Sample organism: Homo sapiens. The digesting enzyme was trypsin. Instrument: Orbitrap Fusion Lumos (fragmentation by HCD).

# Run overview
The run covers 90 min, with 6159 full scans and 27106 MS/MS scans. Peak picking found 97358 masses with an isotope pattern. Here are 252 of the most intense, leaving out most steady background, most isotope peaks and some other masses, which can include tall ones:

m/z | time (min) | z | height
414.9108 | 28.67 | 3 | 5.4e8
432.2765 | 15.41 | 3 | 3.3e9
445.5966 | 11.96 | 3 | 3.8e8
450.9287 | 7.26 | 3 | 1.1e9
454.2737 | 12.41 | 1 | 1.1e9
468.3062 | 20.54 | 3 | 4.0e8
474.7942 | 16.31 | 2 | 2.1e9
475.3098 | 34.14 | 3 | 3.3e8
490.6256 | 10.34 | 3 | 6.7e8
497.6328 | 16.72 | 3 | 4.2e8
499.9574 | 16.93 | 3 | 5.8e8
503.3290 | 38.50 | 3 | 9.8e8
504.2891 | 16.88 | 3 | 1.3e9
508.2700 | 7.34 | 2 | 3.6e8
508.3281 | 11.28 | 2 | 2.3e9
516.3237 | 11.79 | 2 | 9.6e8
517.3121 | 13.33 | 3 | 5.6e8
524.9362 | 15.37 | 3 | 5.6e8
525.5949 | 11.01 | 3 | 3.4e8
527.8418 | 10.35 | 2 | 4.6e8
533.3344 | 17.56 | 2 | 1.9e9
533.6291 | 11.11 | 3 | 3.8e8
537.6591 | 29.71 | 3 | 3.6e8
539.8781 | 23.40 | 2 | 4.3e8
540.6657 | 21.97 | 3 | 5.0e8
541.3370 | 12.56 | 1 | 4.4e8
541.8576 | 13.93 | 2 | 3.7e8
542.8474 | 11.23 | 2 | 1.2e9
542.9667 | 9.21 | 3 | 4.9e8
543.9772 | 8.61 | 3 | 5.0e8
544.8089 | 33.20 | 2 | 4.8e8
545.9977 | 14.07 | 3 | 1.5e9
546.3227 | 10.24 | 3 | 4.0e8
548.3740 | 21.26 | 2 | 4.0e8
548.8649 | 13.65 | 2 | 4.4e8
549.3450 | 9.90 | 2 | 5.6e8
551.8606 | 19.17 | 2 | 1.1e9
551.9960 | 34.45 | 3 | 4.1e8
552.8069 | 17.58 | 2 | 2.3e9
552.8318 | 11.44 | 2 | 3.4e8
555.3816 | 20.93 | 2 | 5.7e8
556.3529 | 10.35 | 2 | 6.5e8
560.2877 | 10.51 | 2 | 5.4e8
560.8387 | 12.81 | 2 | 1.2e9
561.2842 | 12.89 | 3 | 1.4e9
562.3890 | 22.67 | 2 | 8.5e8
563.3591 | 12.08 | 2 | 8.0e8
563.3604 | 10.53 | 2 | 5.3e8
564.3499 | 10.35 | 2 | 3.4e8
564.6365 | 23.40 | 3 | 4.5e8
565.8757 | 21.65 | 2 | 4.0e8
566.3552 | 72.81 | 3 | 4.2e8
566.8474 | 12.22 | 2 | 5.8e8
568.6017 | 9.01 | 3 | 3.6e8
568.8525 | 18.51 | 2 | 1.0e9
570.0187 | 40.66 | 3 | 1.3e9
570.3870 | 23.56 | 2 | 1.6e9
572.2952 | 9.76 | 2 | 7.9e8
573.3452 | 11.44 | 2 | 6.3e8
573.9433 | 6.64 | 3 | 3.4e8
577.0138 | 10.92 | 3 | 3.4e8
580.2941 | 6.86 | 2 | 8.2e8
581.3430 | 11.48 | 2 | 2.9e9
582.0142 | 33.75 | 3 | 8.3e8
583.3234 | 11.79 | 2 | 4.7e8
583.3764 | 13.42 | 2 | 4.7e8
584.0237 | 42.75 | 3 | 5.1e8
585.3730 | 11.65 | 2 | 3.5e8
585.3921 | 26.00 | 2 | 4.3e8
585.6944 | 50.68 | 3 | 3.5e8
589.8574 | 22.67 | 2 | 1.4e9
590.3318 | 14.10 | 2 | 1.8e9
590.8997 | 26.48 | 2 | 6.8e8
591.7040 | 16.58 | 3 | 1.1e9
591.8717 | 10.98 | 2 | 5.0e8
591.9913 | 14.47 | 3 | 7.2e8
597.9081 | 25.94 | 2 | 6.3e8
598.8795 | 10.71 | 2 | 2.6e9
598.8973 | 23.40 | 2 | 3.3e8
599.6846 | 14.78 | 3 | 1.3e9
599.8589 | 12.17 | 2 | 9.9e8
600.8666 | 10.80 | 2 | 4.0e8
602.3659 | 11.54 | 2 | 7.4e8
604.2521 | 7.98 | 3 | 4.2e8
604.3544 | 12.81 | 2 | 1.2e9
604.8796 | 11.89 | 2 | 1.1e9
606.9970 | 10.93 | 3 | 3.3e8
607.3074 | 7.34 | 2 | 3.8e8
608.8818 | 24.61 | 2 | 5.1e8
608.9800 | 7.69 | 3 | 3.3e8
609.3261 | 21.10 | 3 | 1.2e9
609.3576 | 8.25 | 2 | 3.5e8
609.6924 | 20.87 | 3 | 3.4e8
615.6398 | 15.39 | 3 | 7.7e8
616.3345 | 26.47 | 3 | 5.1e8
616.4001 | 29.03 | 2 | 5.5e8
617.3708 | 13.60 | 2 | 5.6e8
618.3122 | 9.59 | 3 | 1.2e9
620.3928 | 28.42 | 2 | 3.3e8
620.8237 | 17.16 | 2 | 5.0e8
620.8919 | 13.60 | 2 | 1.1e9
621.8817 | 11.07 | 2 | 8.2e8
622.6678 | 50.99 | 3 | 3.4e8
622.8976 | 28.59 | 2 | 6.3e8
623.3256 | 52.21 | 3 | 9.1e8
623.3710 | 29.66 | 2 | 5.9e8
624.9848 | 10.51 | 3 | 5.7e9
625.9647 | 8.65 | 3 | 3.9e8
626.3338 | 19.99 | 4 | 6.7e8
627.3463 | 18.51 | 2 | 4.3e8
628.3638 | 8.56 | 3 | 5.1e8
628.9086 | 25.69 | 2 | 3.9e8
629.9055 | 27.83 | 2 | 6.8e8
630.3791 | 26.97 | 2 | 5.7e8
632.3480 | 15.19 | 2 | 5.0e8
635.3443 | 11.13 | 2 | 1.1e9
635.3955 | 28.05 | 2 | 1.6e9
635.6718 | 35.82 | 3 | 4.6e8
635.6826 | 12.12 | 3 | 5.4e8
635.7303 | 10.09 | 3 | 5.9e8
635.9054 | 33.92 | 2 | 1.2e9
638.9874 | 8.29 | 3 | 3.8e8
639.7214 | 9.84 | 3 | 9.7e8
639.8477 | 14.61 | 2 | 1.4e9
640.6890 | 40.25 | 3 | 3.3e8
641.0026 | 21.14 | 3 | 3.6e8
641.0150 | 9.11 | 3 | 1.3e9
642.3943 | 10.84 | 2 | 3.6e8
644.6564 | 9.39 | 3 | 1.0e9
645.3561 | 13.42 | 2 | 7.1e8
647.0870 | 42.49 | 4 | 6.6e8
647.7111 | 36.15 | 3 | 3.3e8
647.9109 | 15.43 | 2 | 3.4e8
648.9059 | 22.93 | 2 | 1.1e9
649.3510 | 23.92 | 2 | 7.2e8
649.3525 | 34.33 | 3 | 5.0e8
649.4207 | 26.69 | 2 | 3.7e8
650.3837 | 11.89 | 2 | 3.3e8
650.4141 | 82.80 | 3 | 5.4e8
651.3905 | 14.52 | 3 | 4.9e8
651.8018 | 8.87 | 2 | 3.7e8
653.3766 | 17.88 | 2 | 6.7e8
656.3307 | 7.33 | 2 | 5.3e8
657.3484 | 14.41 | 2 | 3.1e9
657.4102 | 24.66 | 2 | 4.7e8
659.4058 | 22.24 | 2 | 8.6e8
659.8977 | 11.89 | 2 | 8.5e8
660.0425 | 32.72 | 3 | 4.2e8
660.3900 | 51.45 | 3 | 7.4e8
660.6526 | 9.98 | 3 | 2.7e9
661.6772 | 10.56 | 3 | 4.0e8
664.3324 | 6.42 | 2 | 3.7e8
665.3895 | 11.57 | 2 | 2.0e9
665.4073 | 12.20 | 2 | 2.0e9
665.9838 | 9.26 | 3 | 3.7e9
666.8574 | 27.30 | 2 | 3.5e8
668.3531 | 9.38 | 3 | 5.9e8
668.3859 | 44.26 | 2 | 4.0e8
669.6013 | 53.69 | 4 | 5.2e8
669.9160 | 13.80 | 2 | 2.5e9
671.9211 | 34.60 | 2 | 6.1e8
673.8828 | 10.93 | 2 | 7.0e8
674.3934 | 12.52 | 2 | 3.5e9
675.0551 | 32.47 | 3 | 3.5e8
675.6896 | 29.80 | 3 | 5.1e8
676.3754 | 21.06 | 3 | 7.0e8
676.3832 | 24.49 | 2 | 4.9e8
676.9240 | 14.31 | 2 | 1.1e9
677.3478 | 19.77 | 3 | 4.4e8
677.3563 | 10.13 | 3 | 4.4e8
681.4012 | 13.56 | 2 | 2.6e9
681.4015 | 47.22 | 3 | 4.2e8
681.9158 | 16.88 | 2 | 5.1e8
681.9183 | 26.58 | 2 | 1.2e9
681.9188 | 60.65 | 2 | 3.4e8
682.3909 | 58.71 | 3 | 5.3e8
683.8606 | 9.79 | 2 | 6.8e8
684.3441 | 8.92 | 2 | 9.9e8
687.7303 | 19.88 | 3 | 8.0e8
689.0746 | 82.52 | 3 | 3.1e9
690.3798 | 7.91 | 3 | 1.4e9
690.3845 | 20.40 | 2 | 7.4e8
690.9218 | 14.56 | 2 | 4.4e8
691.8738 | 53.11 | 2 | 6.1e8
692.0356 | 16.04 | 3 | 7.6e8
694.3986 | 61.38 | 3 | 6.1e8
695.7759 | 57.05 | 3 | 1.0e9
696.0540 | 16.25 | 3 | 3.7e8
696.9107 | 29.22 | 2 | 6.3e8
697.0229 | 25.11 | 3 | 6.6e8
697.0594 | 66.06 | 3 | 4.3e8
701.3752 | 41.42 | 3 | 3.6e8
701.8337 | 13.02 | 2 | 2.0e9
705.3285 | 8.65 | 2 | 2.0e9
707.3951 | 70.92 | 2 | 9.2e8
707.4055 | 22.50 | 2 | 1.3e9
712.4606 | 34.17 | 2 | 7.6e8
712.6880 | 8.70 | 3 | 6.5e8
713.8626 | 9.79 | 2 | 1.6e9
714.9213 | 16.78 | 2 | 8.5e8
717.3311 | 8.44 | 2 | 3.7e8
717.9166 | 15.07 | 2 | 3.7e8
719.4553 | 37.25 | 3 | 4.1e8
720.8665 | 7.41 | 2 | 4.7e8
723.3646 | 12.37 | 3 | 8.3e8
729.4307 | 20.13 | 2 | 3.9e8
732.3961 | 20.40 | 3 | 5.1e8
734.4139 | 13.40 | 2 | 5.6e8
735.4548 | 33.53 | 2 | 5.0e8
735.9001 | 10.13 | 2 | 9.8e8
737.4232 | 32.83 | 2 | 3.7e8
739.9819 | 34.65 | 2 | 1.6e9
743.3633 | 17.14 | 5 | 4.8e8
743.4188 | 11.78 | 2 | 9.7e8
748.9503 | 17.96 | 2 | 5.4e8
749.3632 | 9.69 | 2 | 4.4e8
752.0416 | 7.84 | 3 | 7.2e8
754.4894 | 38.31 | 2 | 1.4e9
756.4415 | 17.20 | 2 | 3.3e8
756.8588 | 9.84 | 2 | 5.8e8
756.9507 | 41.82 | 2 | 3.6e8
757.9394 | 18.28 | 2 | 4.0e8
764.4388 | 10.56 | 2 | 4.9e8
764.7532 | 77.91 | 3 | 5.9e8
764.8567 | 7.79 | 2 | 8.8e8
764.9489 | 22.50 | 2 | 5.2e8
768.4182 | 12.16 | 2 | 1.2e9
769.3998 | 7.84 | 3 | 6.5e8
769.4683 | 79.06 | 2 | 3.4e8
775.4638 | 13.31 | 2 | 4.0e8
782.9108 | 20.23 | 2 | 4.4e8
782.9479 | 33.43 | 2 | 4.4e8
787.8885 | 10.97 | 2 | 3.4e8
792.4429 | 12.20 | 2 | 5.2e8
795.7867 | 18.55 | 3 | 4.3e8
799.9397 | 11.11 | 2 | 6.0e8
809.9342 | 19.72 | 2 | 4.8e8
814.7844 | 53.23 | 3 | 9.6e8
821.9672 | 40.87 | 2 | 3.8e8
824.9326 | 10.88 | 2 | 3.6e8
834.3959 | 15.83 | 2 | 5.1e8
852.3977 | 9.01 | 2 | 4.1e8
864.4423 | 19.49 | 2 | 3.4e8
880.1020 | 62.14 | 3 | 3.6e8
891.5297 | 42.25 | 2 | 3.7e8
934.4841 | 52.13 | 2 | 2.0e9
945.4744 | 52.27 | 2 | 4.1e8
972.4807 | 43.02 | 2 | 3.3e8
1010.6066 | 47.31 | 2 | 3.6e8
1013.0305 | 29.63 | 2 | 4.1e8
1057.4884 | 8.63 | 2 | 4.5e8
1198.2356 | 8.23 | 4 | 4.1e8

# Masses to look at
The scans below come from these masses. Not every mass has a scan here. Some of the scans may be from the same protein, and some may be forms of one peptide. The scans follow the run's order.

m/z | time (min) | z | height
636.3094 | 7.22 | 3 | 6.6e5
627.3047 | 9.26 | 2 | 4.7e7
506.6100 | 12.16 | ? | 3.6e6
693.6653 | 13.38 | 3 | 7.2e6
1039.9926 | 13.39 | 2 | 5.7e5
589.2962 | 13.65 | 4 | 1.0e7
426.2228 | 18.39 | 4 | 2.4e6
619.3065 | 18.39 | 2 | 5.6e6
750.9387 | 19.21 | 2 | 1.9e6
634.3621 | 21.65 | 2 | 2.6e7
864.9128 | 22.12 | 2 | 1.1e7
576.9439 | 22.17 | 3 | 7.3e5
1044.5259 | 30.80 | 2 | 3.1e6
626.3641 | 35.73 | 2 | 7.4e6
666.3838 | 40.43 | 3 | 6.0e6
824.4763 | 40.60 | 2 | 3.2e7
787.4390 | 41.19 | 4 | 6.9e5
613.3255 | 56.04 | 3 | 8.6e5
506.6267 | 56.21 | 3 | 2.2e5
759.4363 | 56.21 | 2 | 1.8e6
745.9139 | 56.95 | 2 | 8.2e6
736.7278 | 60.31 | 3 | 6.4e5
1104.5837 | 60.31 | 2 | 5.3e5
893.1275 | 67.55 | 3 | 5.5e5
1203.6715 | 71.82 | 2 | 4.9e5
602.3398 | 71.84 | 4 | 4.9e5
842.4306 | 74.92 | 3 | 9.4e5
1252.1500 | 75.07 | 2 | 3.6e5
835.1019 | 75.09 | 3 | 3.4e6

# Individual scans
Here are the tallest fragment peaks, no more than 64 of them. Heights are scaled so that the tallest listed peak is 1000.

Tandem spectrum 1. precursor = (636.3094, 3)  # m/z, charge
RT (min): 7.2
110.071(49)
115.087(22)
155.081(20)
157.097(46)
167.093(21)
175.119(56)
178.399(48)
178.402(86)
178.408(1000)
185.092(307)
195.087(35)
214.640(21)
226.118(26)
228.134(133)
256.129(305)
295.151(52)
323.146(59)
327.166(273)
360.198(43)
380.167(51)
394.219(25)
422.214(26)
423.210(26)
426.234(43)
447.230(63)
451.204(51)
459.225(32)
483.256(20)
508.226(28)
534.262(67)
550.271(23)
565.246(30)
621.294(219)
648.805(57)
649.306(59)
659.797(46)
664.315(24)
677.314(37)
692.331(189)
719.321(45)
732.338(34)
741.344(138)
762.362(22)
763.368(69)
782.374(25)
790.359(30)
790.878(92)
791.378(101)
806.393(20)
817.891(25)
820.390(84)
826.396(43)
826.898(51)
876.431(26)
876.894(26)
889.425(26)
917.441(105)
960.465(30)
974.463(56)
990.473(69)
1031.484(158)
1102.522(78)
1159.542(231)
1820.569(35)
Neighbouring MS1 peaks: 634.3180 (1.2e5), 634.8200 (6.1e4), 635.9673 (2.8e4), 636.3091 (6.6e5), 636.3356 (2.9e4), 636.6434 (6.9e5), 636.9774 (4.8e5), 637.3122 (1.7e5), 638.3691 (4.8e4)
Peptide call: (ac)-AAAAVGAGHGAGGPGAASSSGGAR, 0.99
Fragment ions: 110.071 imm H | 155.081 int(GP) | 157.097 a2 | 167.093 int(GH-CO) | 175.119 y1 | 185.092 b2 | 195.087 int(GH) | 226.118 int(PGA) | 228.134 a3 | 256.129 b3 | 323.146 int(GAGH) | 327.166 b4 | 360.198 y4 | 426.234 b5 | 447.230 y5 | 459.225 y11²⁺ | 483.256 b6 | 534.262 y6 | 621.294 y7 | 648.805 y16²⁺ | 649.306 y16²⁺ iso1 | 677.314 y17²⁺ | 692.331 y8 | 732.338 y19-H2O²⁺ | 741.344 y19²⁺ | 763.368 y9 | 790.878 y20²⁺ | 791.378 y20²⁺ iso1 | 817.891 y21-NH3²⁺ | 820.390 y10 | 826.396 y21²⁺ | 826.898 y21²⁺ iso1 | 876.431 b11 | 917.441 y11 | 974.463 y12 | 990.473 b13 | 1031.484 y13 | 1102.522 y14 | 1159.542 y15

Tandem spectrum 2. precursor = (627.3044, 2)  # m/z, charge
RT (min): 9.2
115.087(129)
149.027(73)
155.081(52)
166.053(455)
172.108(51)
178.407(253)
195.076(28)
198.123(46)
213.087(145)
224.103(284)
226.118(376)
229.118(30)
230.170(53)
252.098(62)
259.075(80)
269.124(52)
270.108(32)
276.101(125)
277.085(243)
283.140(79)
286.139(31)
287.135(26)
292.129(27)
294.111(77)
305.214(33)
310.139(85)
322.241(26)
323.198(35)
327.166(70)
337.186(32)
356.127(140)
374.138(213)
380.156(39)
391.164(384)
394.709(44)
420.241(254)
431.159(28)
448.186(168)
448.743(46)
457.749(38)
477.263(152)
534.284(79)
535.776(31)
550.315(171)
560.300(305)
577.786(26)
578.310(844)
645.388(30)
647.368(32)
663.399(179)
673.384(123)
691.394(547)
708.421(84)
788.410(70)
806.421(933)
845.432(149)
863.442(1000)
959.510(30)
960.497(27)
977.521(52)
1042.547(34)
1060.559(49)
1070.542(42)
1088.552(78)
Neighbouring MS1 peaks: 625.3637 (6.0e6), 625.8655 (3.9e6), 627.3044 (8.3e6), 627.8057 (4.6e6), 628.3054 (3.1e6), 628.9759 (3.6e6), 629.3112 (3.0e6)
Peptide call: (tmtpro)-DGTLDGPQM(ox), 0.99
Fragment ions: 155.081 int(GP) | 166.053 y1 | 198.123 int(PQ-CO) | 226.118 int(PQ) | 229.118 int(LD) | 270.108 int(DGP) | 276.101 y2-H2O | 277.085 y2-NH3 | 283.140 int(GPQ) | 286.139 int(LDG) | 294.111 y2 | 305.214 whole tag | 327.166 y3-CH4SO | 374.138 y3-NH3 | 391.164 y3 | 420.241 b1 | 431.159 y4-NH3 | 448.186 y4 | 477.263 b2 | 550.315 a3 | 560.300 b3-H2O | 578.310 b3 | 663.399 a4 | 673.384 b4-H2O | 691.394 b4 | 788.410 b5-H2O | 806.421 b5 | 845.432 b6-H2O | 863.442 b6 | 960.497 b7 | 1060.559 a8 | 1070.542 b8-H2O | 1088.552 b8

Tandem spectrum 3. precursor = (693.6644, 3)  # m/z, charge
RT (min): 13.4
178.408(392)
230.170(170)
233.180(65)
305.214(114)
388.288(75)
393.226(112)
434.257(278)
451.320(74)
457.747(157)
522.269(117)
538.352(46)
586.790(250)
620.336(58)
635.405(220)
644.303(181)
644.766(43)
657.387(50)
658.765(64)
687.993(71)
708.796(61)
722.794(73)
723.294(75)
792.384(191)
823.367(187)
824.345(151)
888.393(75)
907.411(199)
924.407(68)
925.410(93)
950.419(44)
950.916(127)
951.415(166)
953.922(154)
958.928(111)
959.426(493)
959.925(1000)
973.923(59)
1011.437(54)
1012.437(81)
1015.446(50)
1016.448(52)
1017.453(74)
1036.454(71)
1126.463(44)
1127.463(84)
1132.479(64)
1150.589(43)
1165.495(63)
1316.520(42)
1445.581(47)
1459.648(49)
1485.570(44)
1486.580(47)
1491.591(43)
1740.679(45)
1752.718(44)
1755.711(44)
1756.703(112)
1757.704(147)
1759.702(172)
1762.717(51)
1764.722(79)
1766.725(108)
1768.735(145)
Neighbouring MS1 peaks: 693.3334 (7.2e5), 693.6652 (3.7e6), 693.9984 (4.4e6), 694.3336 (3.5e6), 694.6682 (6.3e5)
Peptide call: (tmtpro)-EWGDDEEEQPSK(tmtpro) with a sodium ion in place of a proton (+21.982 Da); the site is not settled, 0.90
Fragment ions: 305.214 whole tag | 434.257 b1 | 451.320 y1 | 457.747 y5²⁺ | 522.269 y6²⁺ | 538.352 y2 | 586.790 y7²⁺ | 620.336 b2 | 635.405 y3 | 644.303 y8²⁺ | 687.993 prec-NH3³⁺ | 792.384 b4 | 823.367 y11²⁺ | 907.411 b5 | 1036.454 b6 | 1165.495 b7 | 1316.520 b8 | 1459.648 y10

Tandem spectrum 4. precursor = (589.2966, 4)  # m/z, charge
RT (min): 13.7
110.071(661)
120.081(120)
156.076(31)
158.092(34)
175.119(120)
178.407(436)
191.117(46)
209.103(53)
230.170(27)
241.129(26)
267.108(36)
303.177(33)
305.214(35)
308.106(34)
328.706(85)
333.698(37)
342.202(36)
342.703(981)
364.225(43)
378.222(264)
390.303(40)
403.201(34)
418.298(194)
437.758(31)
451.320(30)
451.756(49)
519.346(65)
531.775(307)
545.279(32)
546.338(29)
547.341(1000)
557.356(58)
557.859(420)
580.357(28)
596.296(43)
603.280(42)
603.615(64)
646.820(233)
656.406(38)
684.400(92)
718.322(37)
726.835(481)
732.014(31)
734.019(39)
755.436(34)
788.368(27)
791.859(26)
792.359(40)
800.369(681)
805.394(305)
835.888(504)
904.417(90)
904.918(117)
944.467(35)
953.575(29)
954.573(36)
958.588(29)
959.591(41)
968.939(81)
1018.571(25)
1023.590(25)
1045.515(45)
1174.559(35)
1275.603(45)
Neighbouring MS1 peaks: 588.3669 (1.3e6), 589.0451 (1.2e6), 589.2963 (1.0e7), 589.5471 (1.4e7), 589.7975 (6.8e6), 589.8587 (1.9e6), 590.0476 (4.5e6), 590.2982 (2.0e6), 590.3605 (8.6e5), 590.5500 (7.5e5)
Peptide call: (tmtpro)-LEHAFC(cam)TETRPYNQGAR, 0.99
Fragment ions: 110.071 imm H | 120.081 imm F | 158.092 y1-NH3 | 175.119 y1 | 209.103 int(HA) | 267.108 int(EH) | 303.177 y3 | 305.214 whole tag | 308.106 int(FC(cam)) | 333.698 b3-H2O²⁺ | 342.703 b3²⁺ | 378.222 b4²⁺ | 390.303 a1 | 403.201 y7²⁺ | 418.298 b1 | 451.756 b5²⁺ | 519.346 a2 | 531.775 b6²⁺ | 545.279 y5 | 547.341 b2 | 596.296 y10²⁺ | 603.280 y15³⁺ | 603.615 y15³⁺ iso1 | 646.820 b8²⁺ | 656.406 a3 | 684.400 b3 | 718.322 y12-NH3²⁺ | 726.835 y12²⁺ | 755.436 b4 | 788.368 y7-NH3 | 791.859 y13-NH3²⁺ | 792.359 y13-NH3²⁺ iso1 | 800.369 y13²⁺ | 805.394 y7 | 835.888 y14²⁺ | 904.417 y15²⁺ | 904.918 y15²⁺ iso1 | 944.467 y8-NH3 | 968.939 y16²⁺ | 1045.515 y9-NH3 | 1174.559 y10-NH3 | 1275.603 y11-NH3

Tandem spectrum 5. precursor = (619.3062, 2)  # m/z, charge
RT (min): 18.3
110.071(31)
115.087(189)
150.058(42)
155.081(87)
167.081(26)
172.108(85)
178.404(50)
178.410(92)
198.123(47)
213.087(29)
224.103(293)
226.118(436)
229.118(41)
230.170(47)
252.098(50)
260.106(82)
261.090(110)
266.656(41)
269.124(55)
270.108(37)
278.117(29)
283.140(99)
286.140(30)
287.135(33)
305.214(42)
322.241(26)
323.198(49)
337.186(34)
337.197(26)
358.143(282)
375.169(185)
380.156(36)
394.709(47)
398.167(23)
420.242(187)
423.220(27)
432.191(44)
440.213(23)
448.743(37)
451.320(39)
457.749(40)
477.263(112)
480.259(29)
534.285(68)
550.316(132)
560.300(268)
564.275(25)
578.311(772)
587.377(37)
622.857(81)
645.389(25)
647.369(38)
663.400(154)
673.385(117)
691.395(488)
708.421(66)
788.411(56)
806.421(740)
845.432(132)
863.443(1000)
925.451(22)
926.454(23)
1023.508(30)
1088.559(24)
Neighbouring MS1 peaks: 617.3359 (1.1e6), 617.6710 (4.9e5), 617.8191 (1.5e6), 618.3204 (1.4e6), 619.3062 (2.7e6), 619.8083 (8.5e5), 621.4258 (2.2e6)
Against scan 2, this peptide measures about 16.00 Da lighter. The peaks in common include that scan's b1, b2, b3, b4, b5, b6 and b8. Shifted by that mass: that scan's y1 to 150.058, y2 to 278.117, y3 to 375.169, y4 to 432.191.
Peptide call: (tmtpro)-DGTLDGPQM, 0.99
Fragment ions: 150.058 y1 | 155.081 int(GP) | 198.123 int(PQ-CO) | 226.118 int(PQ) | 229.118 int(LD) | 260.106 y2-H2O | 261.090 y2-NH3 | 270.108 int(DGP) | 278.117 y2 | 283.140 int(GPQ) | 286.140 int(LDG) | 305.214 whole tag | 358.143 y3-NH3 | 375.169 y3 | 398.167 int(DGPQ) | 420.242 b1 | 432.191 y4 | 477.263 b2 | 550.316 a3 | 560.300 b3-H2O | 578.311 b3 | 663.400 a4 | 673.385 b4-H2O | 691.395 b4 | 788.411 b5-H2O | 806.421 b5 | 845.432 b6-H2O | 863.443 b6 | 1088.559 b8

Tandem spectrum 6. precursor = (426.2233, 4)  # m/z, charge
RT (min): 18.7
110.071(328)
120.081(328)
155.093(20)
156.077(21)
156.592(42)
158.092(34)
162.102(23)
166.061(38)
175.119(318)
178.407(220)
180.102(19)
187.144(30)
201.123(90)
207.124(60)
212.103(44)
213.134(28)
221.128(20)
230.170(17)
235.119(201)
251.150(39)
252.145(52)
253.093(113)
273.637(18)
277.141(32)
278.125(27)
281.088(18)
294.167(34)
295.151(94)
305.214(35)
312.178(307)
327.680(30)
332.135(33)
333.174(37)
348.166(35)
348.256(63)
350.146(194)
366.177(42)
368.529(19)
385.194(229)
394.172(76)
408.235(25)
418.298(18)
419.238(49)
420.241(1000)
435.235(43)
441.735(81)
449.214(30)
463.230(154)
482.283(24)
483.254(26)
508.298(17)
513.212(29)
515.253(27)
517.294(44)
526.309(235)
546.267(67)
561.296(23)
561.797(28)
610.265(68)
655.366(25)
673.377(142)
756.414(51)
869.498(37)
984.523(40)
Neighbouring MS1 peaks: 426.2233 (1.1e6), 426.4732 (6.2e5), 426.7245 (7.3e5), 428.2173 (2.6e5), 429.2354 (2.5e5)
Peptide call: (tmtpro)-DPHDLM(ox)FTIHR, 0.99
Fragment ions: 110.071 imm H | 120.081 imm F | 156.592 y2²⁺ | 158.092 y1-NH3 | 175.119 y1 | 207.124 int(PH-CO) | 213.134 y3²⁺ | 235.119 int(PH) | 251.150 int(IH) | 253.093 int(HD) | 294.167 y2-H2O | 295.151 y2-NH3 | 305.214 whole tag | 312.178 y2 | 327.680 b3²⁺ | 350.146 int(PHD) | 366.177 int(HDL) | 385.194 b4²⁺ | 408.235 y3-NH3 | 420.241 b1 | 441.735 b5²⁺ | 463.230 int(PHDL) | 508.298 y4-H2O | 513.212 int(HDLM(ox)) | 515.253 b6²⁺ | 517.294 b2 | 526.309 y4 | 610.265 int(PHDLM(ox)) | 655.366 y5-H2O | 673.377 y5 | 756.414 y6-CH4SO | 869.498 y7-CH4SO | 984.523 y8-CH4SO

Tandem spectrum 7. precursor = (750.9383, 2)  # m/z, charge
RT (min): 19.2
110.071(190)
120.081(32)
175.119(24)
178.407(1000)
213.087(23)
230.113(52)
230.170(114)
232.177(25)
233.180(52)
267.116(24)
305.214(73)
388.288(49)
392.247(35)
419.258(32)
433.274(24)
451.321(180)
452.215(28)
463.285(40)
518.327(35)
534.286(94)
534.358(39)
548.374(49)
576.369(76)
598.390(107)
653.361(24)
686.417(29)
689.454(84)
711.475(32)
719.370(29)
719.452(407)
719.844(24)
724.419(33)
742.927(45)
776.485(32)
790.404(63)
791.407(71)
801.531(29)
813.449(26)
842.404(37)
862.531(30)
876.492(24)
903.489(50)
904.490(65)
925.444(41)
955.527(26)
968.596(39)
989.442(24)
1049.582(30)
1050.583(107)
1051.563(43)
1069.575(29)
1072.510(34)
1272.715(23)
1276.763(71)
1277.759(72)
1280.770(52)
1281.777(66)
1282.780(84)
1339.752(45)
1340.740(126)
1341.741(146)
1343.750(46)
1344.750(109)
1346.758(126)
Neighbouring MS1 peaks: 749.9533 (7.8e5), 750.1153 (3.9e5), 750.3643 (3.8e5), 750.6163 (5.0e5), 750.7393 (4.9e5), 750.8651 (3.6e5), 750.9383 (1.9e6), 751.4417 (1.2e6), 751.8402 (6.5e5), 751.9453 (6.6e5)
Peptide call: (tmtpro)-NDQQIFK(tmtpro), 0.90
Fragment ions: 120.081 imm F | 305.214 whole tag | 419.258 b1 | 451.321 y1 | 534.286 b2 | 598.390 y2 | 711.475 y3 | 790.404 b4 | 903.489 b5

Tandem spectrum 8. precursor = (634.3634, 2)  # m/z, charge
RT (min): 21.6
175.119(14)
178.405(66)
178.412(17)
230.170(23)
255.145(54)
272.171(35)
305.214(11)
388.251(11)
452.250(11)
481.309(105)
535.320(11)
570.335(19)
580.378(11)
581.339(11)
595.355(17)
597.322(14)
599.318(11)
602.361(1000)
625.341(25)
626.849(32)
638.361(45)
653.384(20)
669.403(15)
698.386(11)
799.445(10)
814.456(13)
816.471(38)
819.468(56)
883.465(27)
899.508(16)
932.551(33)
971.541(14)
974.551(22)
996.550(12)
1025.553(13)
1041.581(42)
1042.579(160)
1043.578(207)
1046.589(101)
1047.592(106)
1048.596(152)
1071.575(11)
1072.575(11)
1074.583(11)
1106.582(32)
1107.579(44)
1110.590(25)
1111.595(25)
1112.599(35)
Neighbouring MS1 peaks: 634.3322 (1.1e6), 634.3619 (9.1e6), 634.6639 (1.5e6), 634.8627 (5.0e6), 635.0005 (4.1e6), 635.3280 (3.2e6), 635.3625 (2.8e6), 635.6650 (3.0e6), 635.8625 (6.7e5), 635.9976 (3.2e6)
Peptide call: (tmtpro)-M(ox)FVGQIPR, 0.90
Fragment ions: 175.119 y1 | 255.145 y2-NH3 | 272.171 y2 | 305.214 whole tag | 452.250 b1 | 535.320 b2-CH4SO | 570.335 y5 | 599.318 b2 | 602.361 prec-CH4SO²⁺ | 669.403 y6 | 698.386 b3 | 799.445 y7-NH3 | 816.471 y7 | 819.468 b5-CH4SO | 883.465 b5 | 932.551 b6-CH4SO | 996.550 b6

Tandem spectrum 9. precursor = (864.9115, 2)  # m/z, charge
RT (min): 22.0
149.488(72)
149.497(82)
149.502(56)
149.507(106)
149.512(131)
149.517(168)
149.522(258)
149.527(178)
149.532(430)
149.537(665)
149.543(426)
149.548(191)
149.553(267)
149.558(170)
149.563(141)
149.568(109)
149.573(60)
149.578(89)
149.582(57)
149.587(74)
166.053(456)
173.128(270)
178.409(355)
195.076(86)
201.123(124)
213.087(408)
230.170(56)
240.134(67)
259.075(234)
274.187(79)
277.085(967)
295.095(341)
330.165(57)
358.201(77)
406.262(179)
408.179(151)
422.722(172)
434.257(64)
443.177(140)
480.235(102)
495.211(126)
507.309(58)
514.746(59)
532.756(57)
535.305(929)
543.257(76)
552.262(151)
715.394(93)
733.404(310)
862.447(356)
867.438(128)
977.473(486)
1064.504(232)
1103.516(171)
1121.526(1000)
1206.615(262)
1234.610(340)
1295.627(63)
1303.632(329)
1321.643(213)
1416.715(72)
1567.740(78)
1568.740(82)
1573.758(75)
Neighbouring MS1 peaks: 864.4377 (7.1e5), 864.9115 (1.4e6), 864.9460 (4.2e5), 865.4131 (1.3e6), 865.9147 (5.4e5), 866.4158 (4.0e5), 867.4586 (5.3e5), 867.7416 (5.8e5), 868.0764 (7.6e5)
Peptide call: (tmtpro)-TEPTEDSGISLEM(ox), 0.99
Fragment ions: 166.053 y1 | 173.128 int(IS-CO) | 201.123 int(IS) | 277.085 y2-H2O | 295.095 y2 | 330.165 int(SLE) | 406.262 b1 | 408.179 y3 | 443.177 int(PTED) | 495.211 y4 | 507.309 a2 | 535.305 b2 | 715.394 b4-H2O | 733.404 b4 | 862.447 b5 | 977.473 b6 | 1064.504 b7 | 1103.516 b8-H2O | 1121.526 b8 | 1206.615 a9 | 1234.610 b9 | 1303.632 b10-H2O | 1321.643 b10 | 1416.715 b11-H2O

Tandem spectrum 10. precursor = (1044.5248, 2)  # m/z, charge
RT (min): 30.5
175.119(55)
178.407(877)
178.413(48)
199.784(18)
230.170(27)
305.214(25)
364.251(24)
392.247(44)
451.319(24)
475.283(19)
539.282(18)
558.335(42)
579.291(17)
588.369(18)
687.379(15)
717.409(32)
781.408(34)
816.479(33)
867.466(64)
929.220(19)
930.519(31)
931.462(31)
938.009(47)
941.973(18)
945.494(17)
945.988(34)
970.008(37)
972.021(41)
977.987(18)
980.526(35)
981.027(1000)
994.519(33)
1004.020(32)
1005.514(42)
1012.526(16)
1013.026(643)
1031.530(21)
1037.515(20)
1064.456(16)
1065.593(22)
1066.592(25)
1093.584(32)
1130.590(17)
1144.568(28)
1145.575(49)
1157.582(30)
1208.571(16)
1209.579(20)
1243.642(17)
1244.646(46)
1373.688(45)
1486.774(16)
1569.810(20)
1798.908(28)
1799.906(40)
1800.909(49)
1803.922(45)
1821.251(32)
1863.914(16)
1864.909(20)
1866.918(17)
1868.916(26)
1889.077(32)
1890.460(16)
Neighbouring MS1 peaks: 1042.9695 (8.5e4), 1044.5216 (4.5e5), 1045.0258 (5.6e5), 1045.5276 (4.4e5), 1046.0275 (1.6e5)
Peptide call: (tmtpro)-SM(ox)LEVNYPM(ox)ENGIVR, 0.90
Fragment ions: 175.119 y1 | 305.214 whole tag | 364.251 a1 | 392.247 b1 | 475.283 b2-CH4SO | 539.282 b2 | 558.335 y5 | 588.369 b3-CH4SO | 687.379 y6 | 717.409 b4-CH4SO | 781.408 b4 | 816.479 b5-CH4SO | 867.466 y8-CH4SO | 930.519 b6-CH4SO | 931.462 y8 | 994.519 b6 | 1012.526 prec-CH4SO²⁺ | 1093.584 b7-CH4SO | 1144.568 y10-CH4SO | 1157.582 b7 | 1208.571 y10 | 1209.579 y10 iso1 | 1243.642 y11-CH4SO

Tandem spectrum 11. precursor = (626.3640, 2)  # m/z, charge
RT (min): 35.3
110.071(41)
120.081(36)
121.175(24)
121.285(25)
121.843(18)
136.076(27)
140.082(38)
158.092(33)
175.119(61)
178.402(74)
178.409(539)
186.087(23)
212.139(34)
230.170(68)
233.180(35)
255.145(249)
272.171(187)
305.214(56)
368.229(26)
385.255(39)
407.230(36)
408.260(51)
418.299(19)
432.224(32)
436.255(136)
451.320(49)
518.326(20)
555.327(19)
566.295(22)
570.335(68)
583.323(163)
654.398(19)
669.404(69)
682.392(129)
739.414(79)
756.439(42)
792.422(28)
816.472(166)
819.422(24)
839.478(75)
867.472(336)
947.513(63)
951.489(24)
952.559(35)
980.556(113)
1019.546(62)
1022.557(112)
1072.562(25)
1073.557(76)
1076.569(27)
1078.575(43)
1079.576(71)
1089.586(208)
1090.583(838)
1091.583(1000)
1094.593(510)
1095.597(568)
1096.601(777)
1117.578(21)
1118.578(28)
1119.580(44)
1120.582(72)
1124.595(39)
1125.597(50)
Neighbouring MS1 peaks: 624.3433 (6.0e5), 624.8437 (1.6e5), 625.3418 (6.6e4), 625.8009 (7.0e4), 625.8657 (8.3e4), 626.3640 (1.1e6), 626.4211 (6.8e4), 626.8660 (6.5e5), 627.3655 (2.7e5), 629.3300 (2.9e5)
Against scan 8, the neutral mass is about 16.00 Da lighter. Shared peaks include scan 8's y1, y2, y5, y6 and y7. Moved by the same mass: scan 8's b1 to 436.255, b2 to 583.323, b3 to 682.392, b5 to 867.472, b6 to 980.556.
Peptide call: (tmtpro)-MFVGQIPR, 0.99
Fragment ions: 120.081 imm F | 158.092 y1-NH3 | 175.119 y1 | 255.145 y2-NH3 | 272.171 y2 | 305.214 whole tag | 368.229 y3-NH3 | 385.255 y3 | 408.260 a1 | 432.224 int(FVGQ) | 436.255 b1 | 555.327 a2 | 570.335 y5 | 583.323 b2 | 654.398 a3 | 669.404 y6 | 682.392 b3 | 739.414 b4 | 816.472 y7 | 839.478 a5 | 867.472 b5 | 952.559 a6 | 980.556 b6

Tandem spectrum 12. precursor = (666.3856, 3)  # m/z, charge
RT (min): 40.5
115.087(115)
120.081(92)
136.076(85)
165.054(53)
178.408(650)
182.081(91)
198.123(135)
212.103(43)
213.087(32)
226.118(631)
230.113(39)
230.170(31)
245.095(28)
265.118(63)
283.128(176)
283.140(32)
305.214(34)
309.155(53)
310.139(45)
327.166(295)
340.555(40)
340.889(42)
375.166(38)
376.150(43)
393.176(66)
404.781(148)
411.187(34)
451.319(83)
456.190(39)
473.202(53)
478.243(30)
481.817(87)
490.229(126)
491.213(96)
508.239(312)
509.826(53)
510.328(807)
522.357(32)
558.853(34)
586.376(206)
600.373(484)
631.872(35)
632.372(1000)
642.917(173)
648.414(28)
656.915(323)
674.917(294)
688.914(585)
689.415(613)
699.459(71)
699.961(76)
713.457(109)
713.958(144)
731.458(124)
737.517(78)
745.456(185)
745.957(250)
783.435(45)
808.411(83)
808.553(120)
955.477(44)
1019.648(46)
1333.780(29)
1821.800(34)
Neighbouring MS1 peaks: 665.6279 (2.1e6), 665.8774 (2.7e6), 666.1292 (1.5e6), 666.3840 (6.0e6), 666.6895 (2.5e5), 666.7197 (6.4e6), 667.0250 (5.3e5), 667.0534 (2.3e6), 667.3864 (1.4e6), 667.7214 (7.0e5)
Peptide call: (tmtpro)-K(tmtpro)APGGPM(ox)LLPQTY, 0.99
Fragment ions: 136.076 imm Y | 182.081 y1 | 198.123 int(PQ-CO) | 212.103 int(PGG) | 226.118 int(PQ) | 230.113 int(QT) | 245.095 int(PM(ox)) | 265.118 y2-H2O | 283.128 y2 | 283.140 int(APGG) | 305.214 whole tag | 309.155 int(PGGP) | 327.166 int(PQT) | 393.176 y3-H2O | 404.781 b2²⁺ | 411.187 y3 | 456.190 int(PGGPM(ox)) | 481.817 b4²⁺ | 490.229 y4-H2O | 491.213 y4-NH3 | 508.239 y4 | 510.328 b5²⁺ | 558.853 b6²⁺ | 632.372 b7²⁺ | 688.914 b8²⁺ | 689.415 b8²⁺ iso1 | 737.517 b1 | 745.456 b9²⁺ | 745.957 b9²⁺ iso1 | 808.553 b2 | 1019.648 b5

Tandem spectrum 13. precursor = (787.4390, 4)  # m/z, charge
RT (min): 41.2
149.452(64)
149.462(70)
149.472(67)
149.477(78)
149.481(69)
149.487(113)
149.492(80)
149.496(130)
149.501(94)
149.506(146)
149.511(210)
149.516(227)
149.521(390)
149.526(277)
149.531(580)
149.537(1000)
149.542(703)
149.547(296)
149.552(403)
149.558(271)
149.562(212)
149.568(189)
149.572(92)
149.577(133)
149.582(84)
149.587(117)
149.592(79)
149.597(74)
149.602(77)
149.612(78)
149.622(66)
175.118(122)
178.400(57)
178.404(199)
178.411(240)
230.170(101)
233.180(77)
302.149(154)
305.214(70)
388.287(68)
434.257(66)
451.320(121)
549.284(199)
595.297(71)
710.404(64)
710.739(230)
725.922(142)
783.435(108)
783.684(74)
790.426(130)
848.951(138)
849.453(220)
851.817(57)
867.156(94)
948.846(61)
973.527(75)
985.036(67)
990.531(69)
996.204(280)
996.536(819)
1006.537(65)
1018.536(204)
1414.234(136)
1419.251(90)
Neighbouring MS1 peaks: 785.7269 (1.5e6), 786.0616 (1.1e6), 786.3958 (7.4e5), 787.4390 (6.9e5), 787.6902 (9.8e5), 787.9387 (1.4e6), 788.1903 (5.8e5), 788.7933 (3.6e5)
Peptide call: (tmtpro)-EDLQLDK(tmtpro)PASGVK(tmtpro)EEWYAR, 0.90
Fragment ions: 175.118 y1 | 305.214 whole tag | 434.257 b1 | 549.284 b2 | 595.297 y4 | 710.404 y13³⁺ | 725.922 b7²⁺ | 790.426 b4 | 848.951 y12²⁺ | 849.453 y12²⁺ iso1 | 1018.536 b6

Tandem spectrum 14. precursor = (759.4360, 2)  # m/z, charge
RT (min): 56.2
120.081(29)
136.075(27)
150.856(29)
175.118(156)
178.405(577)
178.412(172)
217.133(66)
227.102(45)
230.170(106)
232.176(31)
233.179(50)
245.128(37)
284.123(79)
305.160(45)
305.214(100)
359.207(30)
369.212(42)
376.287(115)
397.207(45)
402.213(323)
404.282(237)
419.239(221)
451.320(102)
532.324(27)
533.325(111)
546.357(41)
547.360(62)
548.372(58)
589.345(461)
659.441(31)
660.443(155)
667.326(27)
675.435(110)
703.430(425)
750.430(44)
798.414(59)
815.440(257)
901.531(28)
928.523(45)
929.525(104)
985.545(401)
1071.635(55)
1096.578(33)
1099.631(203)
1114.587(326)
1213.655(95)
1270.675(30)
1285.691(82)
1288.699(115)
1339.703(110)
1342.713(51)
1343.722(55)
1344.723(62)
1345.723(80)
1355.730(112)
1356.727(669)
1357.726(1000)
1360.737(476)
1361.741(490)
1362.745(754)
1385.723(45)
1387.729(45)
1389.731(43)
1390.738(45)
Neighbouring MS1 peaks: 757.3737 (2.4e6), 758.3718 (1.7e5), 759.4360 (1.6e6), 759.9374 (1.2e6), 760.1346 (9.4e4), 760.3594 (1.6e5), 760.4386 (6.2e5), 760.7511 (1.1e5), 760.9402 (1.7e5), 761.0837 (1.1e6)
Peptide call: (tmtpro)-VEGLPEGIPFR, 0.99
Fragment ions: 120.081 imm F | 175.118 y1 | 284.123 int(PEG) | 305.160 y2-NH3 | 305.214 whole tag | 376.287 a1 | 397.207 int(EGLP) | 402.213 y3-NH3 | 404.282 b1 | 419.239 y3 | 532.324 y4 | 533.325 b2 | 589.345 y5 | 675.435 a4 | 703.430 b4 | 750.430 prec-H2O²⁺ | 798.414 y7-NH3 | 815.440 y7 | 901.531 a6 | 928.523 y8 | 929.525 b6 | 985.545 y9 | 1071.635 a8 | 1096.578 y10-H2O | 1099.631 b8 | 1114.587 y10

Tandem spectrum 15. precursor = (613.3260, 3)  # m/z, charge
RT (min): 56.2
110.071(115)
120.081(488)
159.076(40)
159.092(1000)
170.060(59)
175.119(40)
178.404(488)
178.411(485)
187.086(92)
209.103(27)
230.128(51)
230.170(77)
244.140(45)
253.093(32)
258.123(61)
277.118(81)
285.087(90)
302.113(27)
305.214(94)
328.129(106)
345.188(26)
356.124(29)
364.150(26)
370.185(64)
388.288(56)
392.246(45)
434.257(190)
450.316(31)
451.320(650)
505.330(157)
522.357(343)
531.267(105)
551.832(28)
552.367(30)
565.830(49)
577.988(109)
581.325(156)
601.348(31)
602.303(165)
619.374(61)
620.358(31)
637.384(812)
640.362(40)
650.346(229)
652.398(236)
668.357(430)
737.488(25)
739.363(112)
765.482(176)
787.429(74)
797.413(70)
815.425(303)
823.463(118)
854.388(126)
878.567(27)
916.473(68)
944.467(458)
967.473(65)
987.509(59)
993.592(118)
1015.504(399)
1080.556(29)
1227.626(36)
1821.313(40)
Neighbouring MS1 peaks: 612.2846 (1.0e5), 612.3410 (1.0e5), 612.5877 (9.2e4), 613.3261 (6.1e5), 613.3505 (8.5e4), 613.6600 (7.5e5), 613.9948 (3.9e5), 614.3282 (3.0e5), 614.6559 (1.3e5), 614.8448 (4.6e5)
Peptide call: (tmtpro)-EFSFEAWN(deam)AK(tmtpro), 0.99
Fragment ions: 120.081 imm F | 159.092 imm W | 230.128 int(AW-CO) | 258.123 int(AW) | 277.118 int(FE) | 302.113 int(WN(deam)) | 305.214 whole tag | 364.150 int(SFE) | 434.257 b1 | 451.320 y1 | 505.330 y2-NH3 | 522.357 y2 | 581.325 b2 | 619.374 y3-H2O | 620.358 y3-NH3 | 637.384 y3 | 640.362 a3 | 650.346 b3-H2O | 668.357 b3 | 787.429 a4 | 797.413 b4-H2O | 815.425 b4 | 823.463 y4 | 916.473 a5 | 944.467 b5 | 987.509 a6 | 1015.504 b6

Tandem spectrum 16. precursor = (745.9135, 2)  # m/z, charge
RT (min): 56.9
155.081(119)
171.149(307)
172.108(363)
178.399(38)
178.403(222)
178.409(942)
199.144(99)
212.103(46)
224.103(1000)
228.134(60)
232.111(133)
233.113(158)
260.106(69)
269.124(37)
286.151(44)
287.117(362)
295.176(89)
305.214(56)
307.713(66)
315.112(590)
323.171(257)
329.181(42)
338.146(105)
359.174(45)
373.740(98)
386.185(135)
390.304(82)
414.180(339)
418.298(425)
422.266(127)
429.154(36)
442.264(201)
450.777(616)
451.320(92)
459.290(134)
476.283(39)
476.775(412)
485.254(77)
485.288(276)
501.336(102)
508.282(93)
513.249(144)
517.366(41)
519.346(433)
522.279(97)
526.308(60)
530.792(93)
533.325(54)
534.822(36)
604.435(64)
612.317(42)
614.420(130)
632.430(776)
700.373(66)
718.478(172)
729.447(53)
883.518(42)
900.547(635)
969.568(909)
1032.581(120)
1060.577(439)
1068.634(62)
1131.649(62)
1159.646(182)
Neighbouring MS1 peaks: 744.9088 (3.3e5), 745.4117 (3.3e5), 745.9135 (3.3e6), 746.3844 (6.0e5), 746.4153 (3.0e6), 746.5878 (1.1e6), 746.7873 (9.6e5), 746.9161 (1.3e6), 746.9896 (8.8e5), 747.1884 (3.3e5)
Peptide call: (tmtpro)-ITINPGC(cam)VVVD, 0.99
Fragment ions: 233.113 y2 | 269.124 int(NPG) | 305.214 whole tag | 315.112 int(PGC(cam)) | 329.181 int(TIN) | 359.174 int(C(cam)VV) | 390.304 a1 | 414.180 int(PGC(cam)V) | 418.298 b1 | 429.154 int(NPGC(cam)) | 501.336 b2-H2O | 513.249 int(PGC(cam)VV) | 519.346 b2 | 604.435 a3 | 612.317 int(PGC(cam)VVV) | 614.420 b3-H2O | 632.430 b3 | 729.447 b4-NH3 | 883.518 b6-NH3 | 900.547 b6 | 1032.581 a7 | 1060.577 b7 | 1131.649 a8 | 1159.646 b8

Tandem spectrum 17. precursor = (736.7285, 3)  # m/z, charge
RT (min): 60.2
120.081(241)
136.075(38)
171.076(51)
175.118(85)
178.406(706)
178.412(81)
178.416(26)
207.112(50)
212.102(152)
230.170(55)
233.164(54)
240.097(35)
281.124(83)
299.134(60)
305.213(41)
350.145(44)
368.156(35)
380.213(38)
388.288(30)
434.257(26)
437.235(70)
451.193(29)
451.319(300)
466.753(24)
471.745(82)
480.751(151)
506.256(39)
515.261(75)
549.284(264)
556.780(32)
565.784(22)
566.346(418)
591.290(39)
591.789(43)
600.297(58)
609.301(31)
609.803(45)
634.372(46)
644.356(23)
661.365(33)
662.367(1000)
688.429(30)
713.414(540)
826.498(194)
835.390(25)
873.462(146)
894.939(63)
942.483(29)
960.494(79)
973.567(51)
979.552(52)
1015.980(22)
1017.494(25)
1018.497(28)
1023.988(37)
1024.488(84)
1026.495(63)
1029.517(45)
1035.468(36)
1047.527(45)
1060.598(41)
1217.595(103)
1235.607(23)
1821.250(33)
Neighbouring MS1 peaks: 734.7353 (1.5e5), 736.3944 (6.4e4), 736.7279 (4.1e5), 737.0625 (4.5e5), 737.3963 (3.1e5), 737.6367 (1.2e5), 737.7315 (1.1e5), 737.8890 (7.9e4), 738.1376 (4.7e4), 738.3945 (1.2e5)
Peptide call: (tmtpro)-EDLPNSSTSFLFDK(tmtpro), 0.99
Fragment ions: 120.081 imm F | 212.102 int(PN) | 281.124 int(PNS-H2O) | 299.134 int(PNS) | 305.213 whole tag | 434.257 b1 | 451.319 y1 | 549.284 b2 | 566.346 y2 | 634.372 a3 | 644.356 b3-H2O | 662.367 b3 | 713.414 y3 | 826.498 y4 | 873.462 b5 | 942.483 b6-H2O | 960.494 b6 | 973.567 y5 | 1029.517 b7-H2O | 1047.527 b7 | 1060.598 y6 | 1217.595 b9-H2O | 1235.607 b9

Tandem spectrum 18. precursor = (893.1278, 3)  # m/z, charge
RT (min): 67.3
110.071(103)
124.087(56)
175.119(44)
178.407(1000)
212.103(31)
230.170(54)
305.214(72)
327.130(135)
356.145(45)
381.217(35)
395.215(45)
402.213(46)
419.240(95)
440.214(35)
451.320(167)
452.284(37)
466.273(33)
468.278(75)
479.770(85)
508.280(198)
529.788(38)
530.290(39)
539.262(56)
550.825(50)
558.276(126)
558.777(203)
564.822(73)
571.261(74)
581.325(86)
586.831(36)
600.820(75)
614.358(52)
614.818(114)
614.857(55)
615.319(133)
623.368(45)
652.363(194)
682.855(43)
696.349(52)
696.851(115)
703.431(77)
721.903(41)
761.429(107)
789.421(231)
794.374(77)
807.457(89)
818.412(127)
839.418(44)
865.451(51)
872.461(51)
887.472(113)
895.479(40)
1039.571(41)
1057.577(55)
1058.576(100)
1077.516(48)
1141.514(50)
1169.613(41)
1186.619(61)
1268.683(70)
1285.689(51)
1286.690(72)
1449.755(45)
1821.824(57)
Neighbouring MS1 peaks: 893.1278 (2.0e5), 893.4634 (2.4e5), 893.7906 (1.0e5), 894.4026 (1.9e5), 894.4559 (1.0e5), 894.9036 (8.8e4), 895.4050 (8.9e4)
Peptide call: no peptide assigned

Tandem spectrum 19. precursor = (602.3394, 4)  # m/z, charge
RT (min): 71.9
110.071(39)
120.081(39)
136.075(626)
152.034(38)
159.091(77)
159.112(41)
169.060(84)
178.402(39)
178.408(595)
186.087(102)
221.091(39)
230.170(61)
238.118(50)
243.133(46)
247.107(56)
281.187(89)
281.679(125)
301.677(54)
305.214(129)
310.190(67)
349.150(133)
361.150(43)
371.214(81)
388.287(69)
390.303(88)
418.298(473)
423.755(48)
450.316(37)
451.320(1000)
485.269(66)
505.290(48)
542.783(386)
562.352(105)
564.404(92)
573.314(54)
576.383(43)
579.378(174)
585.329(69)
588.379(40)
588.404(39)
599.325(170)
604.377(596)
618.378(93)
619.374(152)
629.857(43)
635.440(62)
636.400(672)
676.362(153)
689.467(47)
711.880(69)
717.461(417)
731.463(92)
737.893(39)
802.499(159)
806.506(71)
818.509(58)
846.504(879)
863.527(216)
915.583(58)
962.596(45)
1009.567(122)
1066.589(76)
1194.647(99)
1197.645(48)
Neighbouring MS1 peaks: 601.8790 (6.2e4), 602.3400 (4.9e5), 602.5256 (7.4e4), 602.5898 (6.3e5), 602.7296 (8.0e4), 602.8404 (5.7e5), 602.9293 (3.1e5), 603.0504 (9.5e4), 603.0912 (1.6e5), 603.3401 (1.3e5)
Peptide call: (tmtpro)-IWLEYGQYSVGGIGQK(tmtpro), 0.99
Fragment ions: 136.075 imm Y | 159.091 imm W | 186.087 int(GQ) | 221.091 int(YG) | 243.133 int(LE) | 281.679 y2-NH3²⁺ | 305.214 whole tag | 310.190 y3-NH3²⁺ | 349.150 int(YGQ) | 390.303 a1 | 418.298 b1 | 423.755 y6-NH3²⁺ | 451.320 y1 | 562.352 y2-NH3 | 576.383 a2 | 579.378 y2 | 604.377 b2 | 619.374 y3-NH3 | 636.400 y3 | 689.467 a3 | 717.461 b3 | 806.506 y5 | 818.509 a4 | 846.504 b4 | 863.527 y6 | 962.596 y7 | 1009.567 b5 | 1066.589 b6 | 1194.647 b7

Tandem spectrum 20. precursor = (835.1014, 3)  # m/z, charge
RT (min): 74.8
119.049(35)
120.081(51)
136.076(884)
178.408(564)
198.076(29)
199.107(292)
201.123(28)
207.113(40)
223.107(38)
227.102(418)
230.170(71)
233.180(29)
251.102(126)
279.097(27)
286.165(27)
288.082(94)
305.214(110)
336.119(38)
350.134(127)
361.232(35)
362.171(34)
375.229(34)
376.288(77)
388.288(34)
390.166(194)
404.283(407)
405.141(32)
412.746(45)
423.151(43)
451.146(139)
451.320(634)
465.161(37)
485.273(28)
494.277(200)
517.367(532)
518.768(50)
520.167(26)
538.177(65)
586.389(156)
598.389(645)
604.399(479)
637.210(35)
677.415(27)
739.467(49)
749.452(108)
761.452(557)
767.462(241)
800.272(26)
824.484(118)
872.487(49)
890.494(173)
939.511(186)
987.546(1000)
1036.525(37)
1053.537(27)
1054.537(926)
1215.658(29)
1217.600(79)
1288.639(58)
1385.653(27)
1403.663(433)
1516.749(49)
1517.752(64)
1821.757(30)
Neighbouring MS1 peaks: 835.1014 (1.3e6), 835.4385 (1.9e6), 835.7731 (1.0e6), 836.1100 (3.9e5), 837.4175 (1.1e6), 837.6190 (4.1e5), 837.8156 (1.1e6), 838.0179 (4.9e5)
Peptide call: (tmtpro)-VISYGDDYADLPEYFK(tmtpro), 0.99
Fragment ions: 120.081 imm F | 136.076 imm Y | 199.107 int(PE-CO) | 201.123 int(IS) | 223.107 int(SY-CO) | 227.102 int(PE) | 251.102 int(SY) | 279.097 int(DY) | 288.082 int(GDD) | 305.214 whole tag | 336.119 int(YGD) | 350.134 int(DYA) | 376.288 a1 | 390.166 int(PEY) | 404.283 b1 | 423.151 int(SYGD) | 451.146 int(YGDD) | 451.320 y1 | 465.161 int(DDYA) | 485.273 y5-H2O²⁺ | 494.277 y5²⁺ | 517.367 b2 | 586.389 b3-H2O | 598.389 y2 | 604.399 b3 | 739.467 a4 | 749.452 b4-H2O | 761.452 y3 | 767.462 b4 | 824.484 b5 | 872.487 y4-H2O | 890.494 y4 | 939.511 b6 | 987.546 y5 | 1036.525 b7-H2O | 1054.537 b7 | 1215.658 y7 | 1217.600 b8 | 1288.639 b9 | 1385.653 b10-H2O | 1403.663 b10 | 1516.749 b11 | 1517.752 b11 iso1

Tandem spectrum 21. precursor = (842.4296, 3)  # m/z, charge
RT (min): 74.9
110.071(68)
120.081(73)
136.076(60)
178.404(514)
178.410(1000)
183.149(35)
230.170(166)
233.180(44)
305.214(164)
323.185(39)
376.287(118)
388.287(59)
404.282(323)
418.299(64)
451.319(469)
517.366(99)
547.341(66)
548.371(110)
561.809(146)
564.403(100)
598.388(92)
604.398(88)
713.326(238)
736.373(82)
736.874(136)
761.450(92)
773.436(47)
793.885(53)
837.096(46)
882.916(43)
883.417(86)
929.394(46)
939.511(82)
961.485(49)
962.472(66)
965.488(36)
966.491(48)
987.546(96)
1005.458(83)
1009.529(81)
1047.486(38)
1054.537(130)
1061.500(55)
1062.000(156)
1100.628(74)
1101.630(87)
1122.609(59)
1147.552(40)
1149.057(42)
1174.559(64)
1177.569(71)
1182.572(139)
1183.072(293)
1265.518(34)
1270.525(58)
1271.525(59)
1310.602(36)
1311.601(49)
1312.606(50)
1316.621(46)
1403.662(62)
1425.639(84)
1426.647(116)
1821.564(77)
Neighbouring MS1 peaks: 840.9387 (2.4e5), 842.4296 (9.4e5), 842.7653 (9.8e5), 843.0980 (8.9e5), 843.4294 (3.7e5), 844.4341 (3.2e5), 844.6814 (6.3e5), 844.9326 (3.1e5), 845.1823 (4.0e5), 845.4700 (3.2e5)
Relative to scan 20, this peptide measures about 21.98 Da heavier. Shared peaks include that scan's b2, b3, b6, b7, y1, y2, y3 and y5. Moved by the same mass: that scan's b10 to 1425.639.
Peptide call: (tmtpro)-VISYGDDYADLPEYFK(tmtpro) with a sodium ion in place of a proton (+21.982 Da) (unlocalised), 0.90
Fragment ions: 120.081 imm F | 136.076 imm Y | 305.214 whole tag | 376.287 a1 | 404.282 b1 | 451.319 y1 | 517.366 b2 | 598.388 y2 | 604.398 b3 | 736.373 y9²⁺ | 736.874 y9²⁺ iso1 | 761.450 y3 | 793.885 y10²⁺ | 939.511 b6 | 987.546 y5 | 1054.537 b7 | 1061.500 y15²⁺ | 1100.628 y6 | 1101.630 y6 iso1 | 1425.639 b10 | 1426.647 b10 iso1

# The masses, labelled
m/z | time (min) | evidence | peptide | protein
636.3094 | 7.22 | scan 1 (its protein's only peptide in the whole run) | (ac)-AAAAVGAGHGAGGPGAASSSGGAR | SLC35E1 (rests on one peptide)
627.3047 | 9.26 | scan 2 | (tmtpro)-DGTLDGPQM(ox) | MRI1
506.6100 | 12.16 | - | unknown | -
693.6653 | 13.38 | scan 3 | (tmtpro)-EWGDDEEEQPSK(tmtpro) + a sodium ion in place of a proton (+21.982 Da) (site open) | SART3
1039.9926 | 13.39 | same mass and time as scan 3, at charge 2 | (tmtpro)-EWGDDEEEQPSK(tmtpro) with a sodium ion in place of a proton (+21.982 Da); the site is not settled | SART3
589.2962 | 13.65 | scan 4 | (tmtpro)-LEHAFC(cam)TETRPYNQGAR | MRI1
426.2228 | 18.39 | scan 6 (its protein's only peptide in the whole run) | (tmtpro)-DPHDLM(ox)FTIHR | CDH3 (rests on one peptide)
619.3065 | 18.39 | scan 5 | (tmtpro)-DGTLDGPQM | MRI1
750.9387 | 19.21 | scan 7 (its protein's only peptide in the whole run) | (tmtpro)-NDQQIFK(tmtpro) | USP40 (rests on one peptide)
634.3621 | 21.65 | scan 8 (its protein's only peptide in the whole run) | (tmtpro)-M(ox)FVGQIPR | CELF2 (rests on one peptide)
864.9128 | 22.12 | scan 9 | (tmtpro)-TEPTEDSGISLEM(ox) | GTF2I
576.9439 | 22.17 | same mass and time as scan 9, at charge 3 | (tmtpro)-TEPTEDSGISLEM(ox) | GTF2I
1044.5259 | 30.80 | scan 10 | (tmtpro)-SM(ox)LEVNYPM(ox)ENGIVR | ACTR2
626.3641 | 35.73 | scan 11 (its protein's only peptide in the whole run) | (tmtpro)-MFVGQIPR | CELF2 (rests on one peptide)
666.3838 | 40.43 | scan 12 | (tmtpro)-K(tmtpro)APGGPM(ox)LLPQTY | SART3
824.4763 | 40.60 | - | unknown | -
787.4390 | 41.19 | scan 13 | (tmtpro)-EDLQLDK(tmtpro)PASGVK(tmtpro)EEWYAR | GTF2I
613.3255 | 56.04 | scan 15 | (tmtpro)-EFSFEAWN(deam)AK(tmtpro) | GTF2I
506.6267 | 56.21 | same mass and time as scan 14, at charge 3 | (tmtpro)-VEGLPEGIPFR | GTF2I
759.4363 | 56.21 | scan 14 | (tmtpro)-VEGLPEGIPFR | GTF2I
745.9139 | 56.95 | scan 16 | (tmtpro)-ITINPGC(cam)VVVD | GTF2I
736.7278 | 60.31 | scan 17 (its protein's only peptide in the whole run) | (tmtpro)-EDLPNSSTSFLFDK(tmtpro) | NBEA (rests on one peptide)
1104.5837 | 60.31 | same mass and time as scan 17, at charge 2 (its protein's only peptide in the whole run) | (tmtpro)-EDLPNSSTSFLFDK(tmtpro) | NBEA (rests on one peptide)
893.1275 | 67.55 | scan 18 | unknown | -
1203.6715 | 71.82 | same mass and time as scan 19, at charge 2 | (tmtpro)-IWLEYGQYSVGGIGQK(tmtpro) | SART3
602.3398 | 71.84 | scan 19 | (tmtpro)-IWLEYGQYSVGGIGQK(tmtpro) | SART3
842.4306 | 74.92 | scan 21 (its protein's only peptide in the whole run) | (tmtpro)-VISYGDDYADLPEYFK(tmtpro) plus a sodium ion in place of a proton (+21.982 Da), site not determined | FAM118B (rests on one peptide)
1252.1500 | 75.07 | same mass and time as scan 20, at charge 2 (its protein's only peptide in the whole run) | (tmtpro)-VISYGDDYADLPEYFK(tmtpro) | FAM118B (rests on one peptide)
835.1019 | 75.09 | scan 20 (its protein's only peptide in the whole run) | (tmtpro)-VISYGDDYADLPEYFK(tmtpro) | FAM118B (rests on one peptide)

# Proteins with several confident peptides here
- Scans 2, 4 and 5: 2 peptides of Methylthioribose-1-phosphate isomerase (MRI1, Q9BV20). These scans cover residues 194-210 and 361-369 of its 369 residues.
- Scans 3, 12 and 19: 3 peptides of Spliceosome associated factor 3, U4/U6 recycling protein (SART3, Q15020). These scans cover residues 185-200, 632-643 and 891-903 of its 963 residues.
- Scans 9, 13, 14, 15 and 16: 5 peptides of General transcription factor II-I (GTF2I, P78347). These scans cover residues 222-234, 399-409, 444-462, 720-729 and 897-907 of its 998 residues.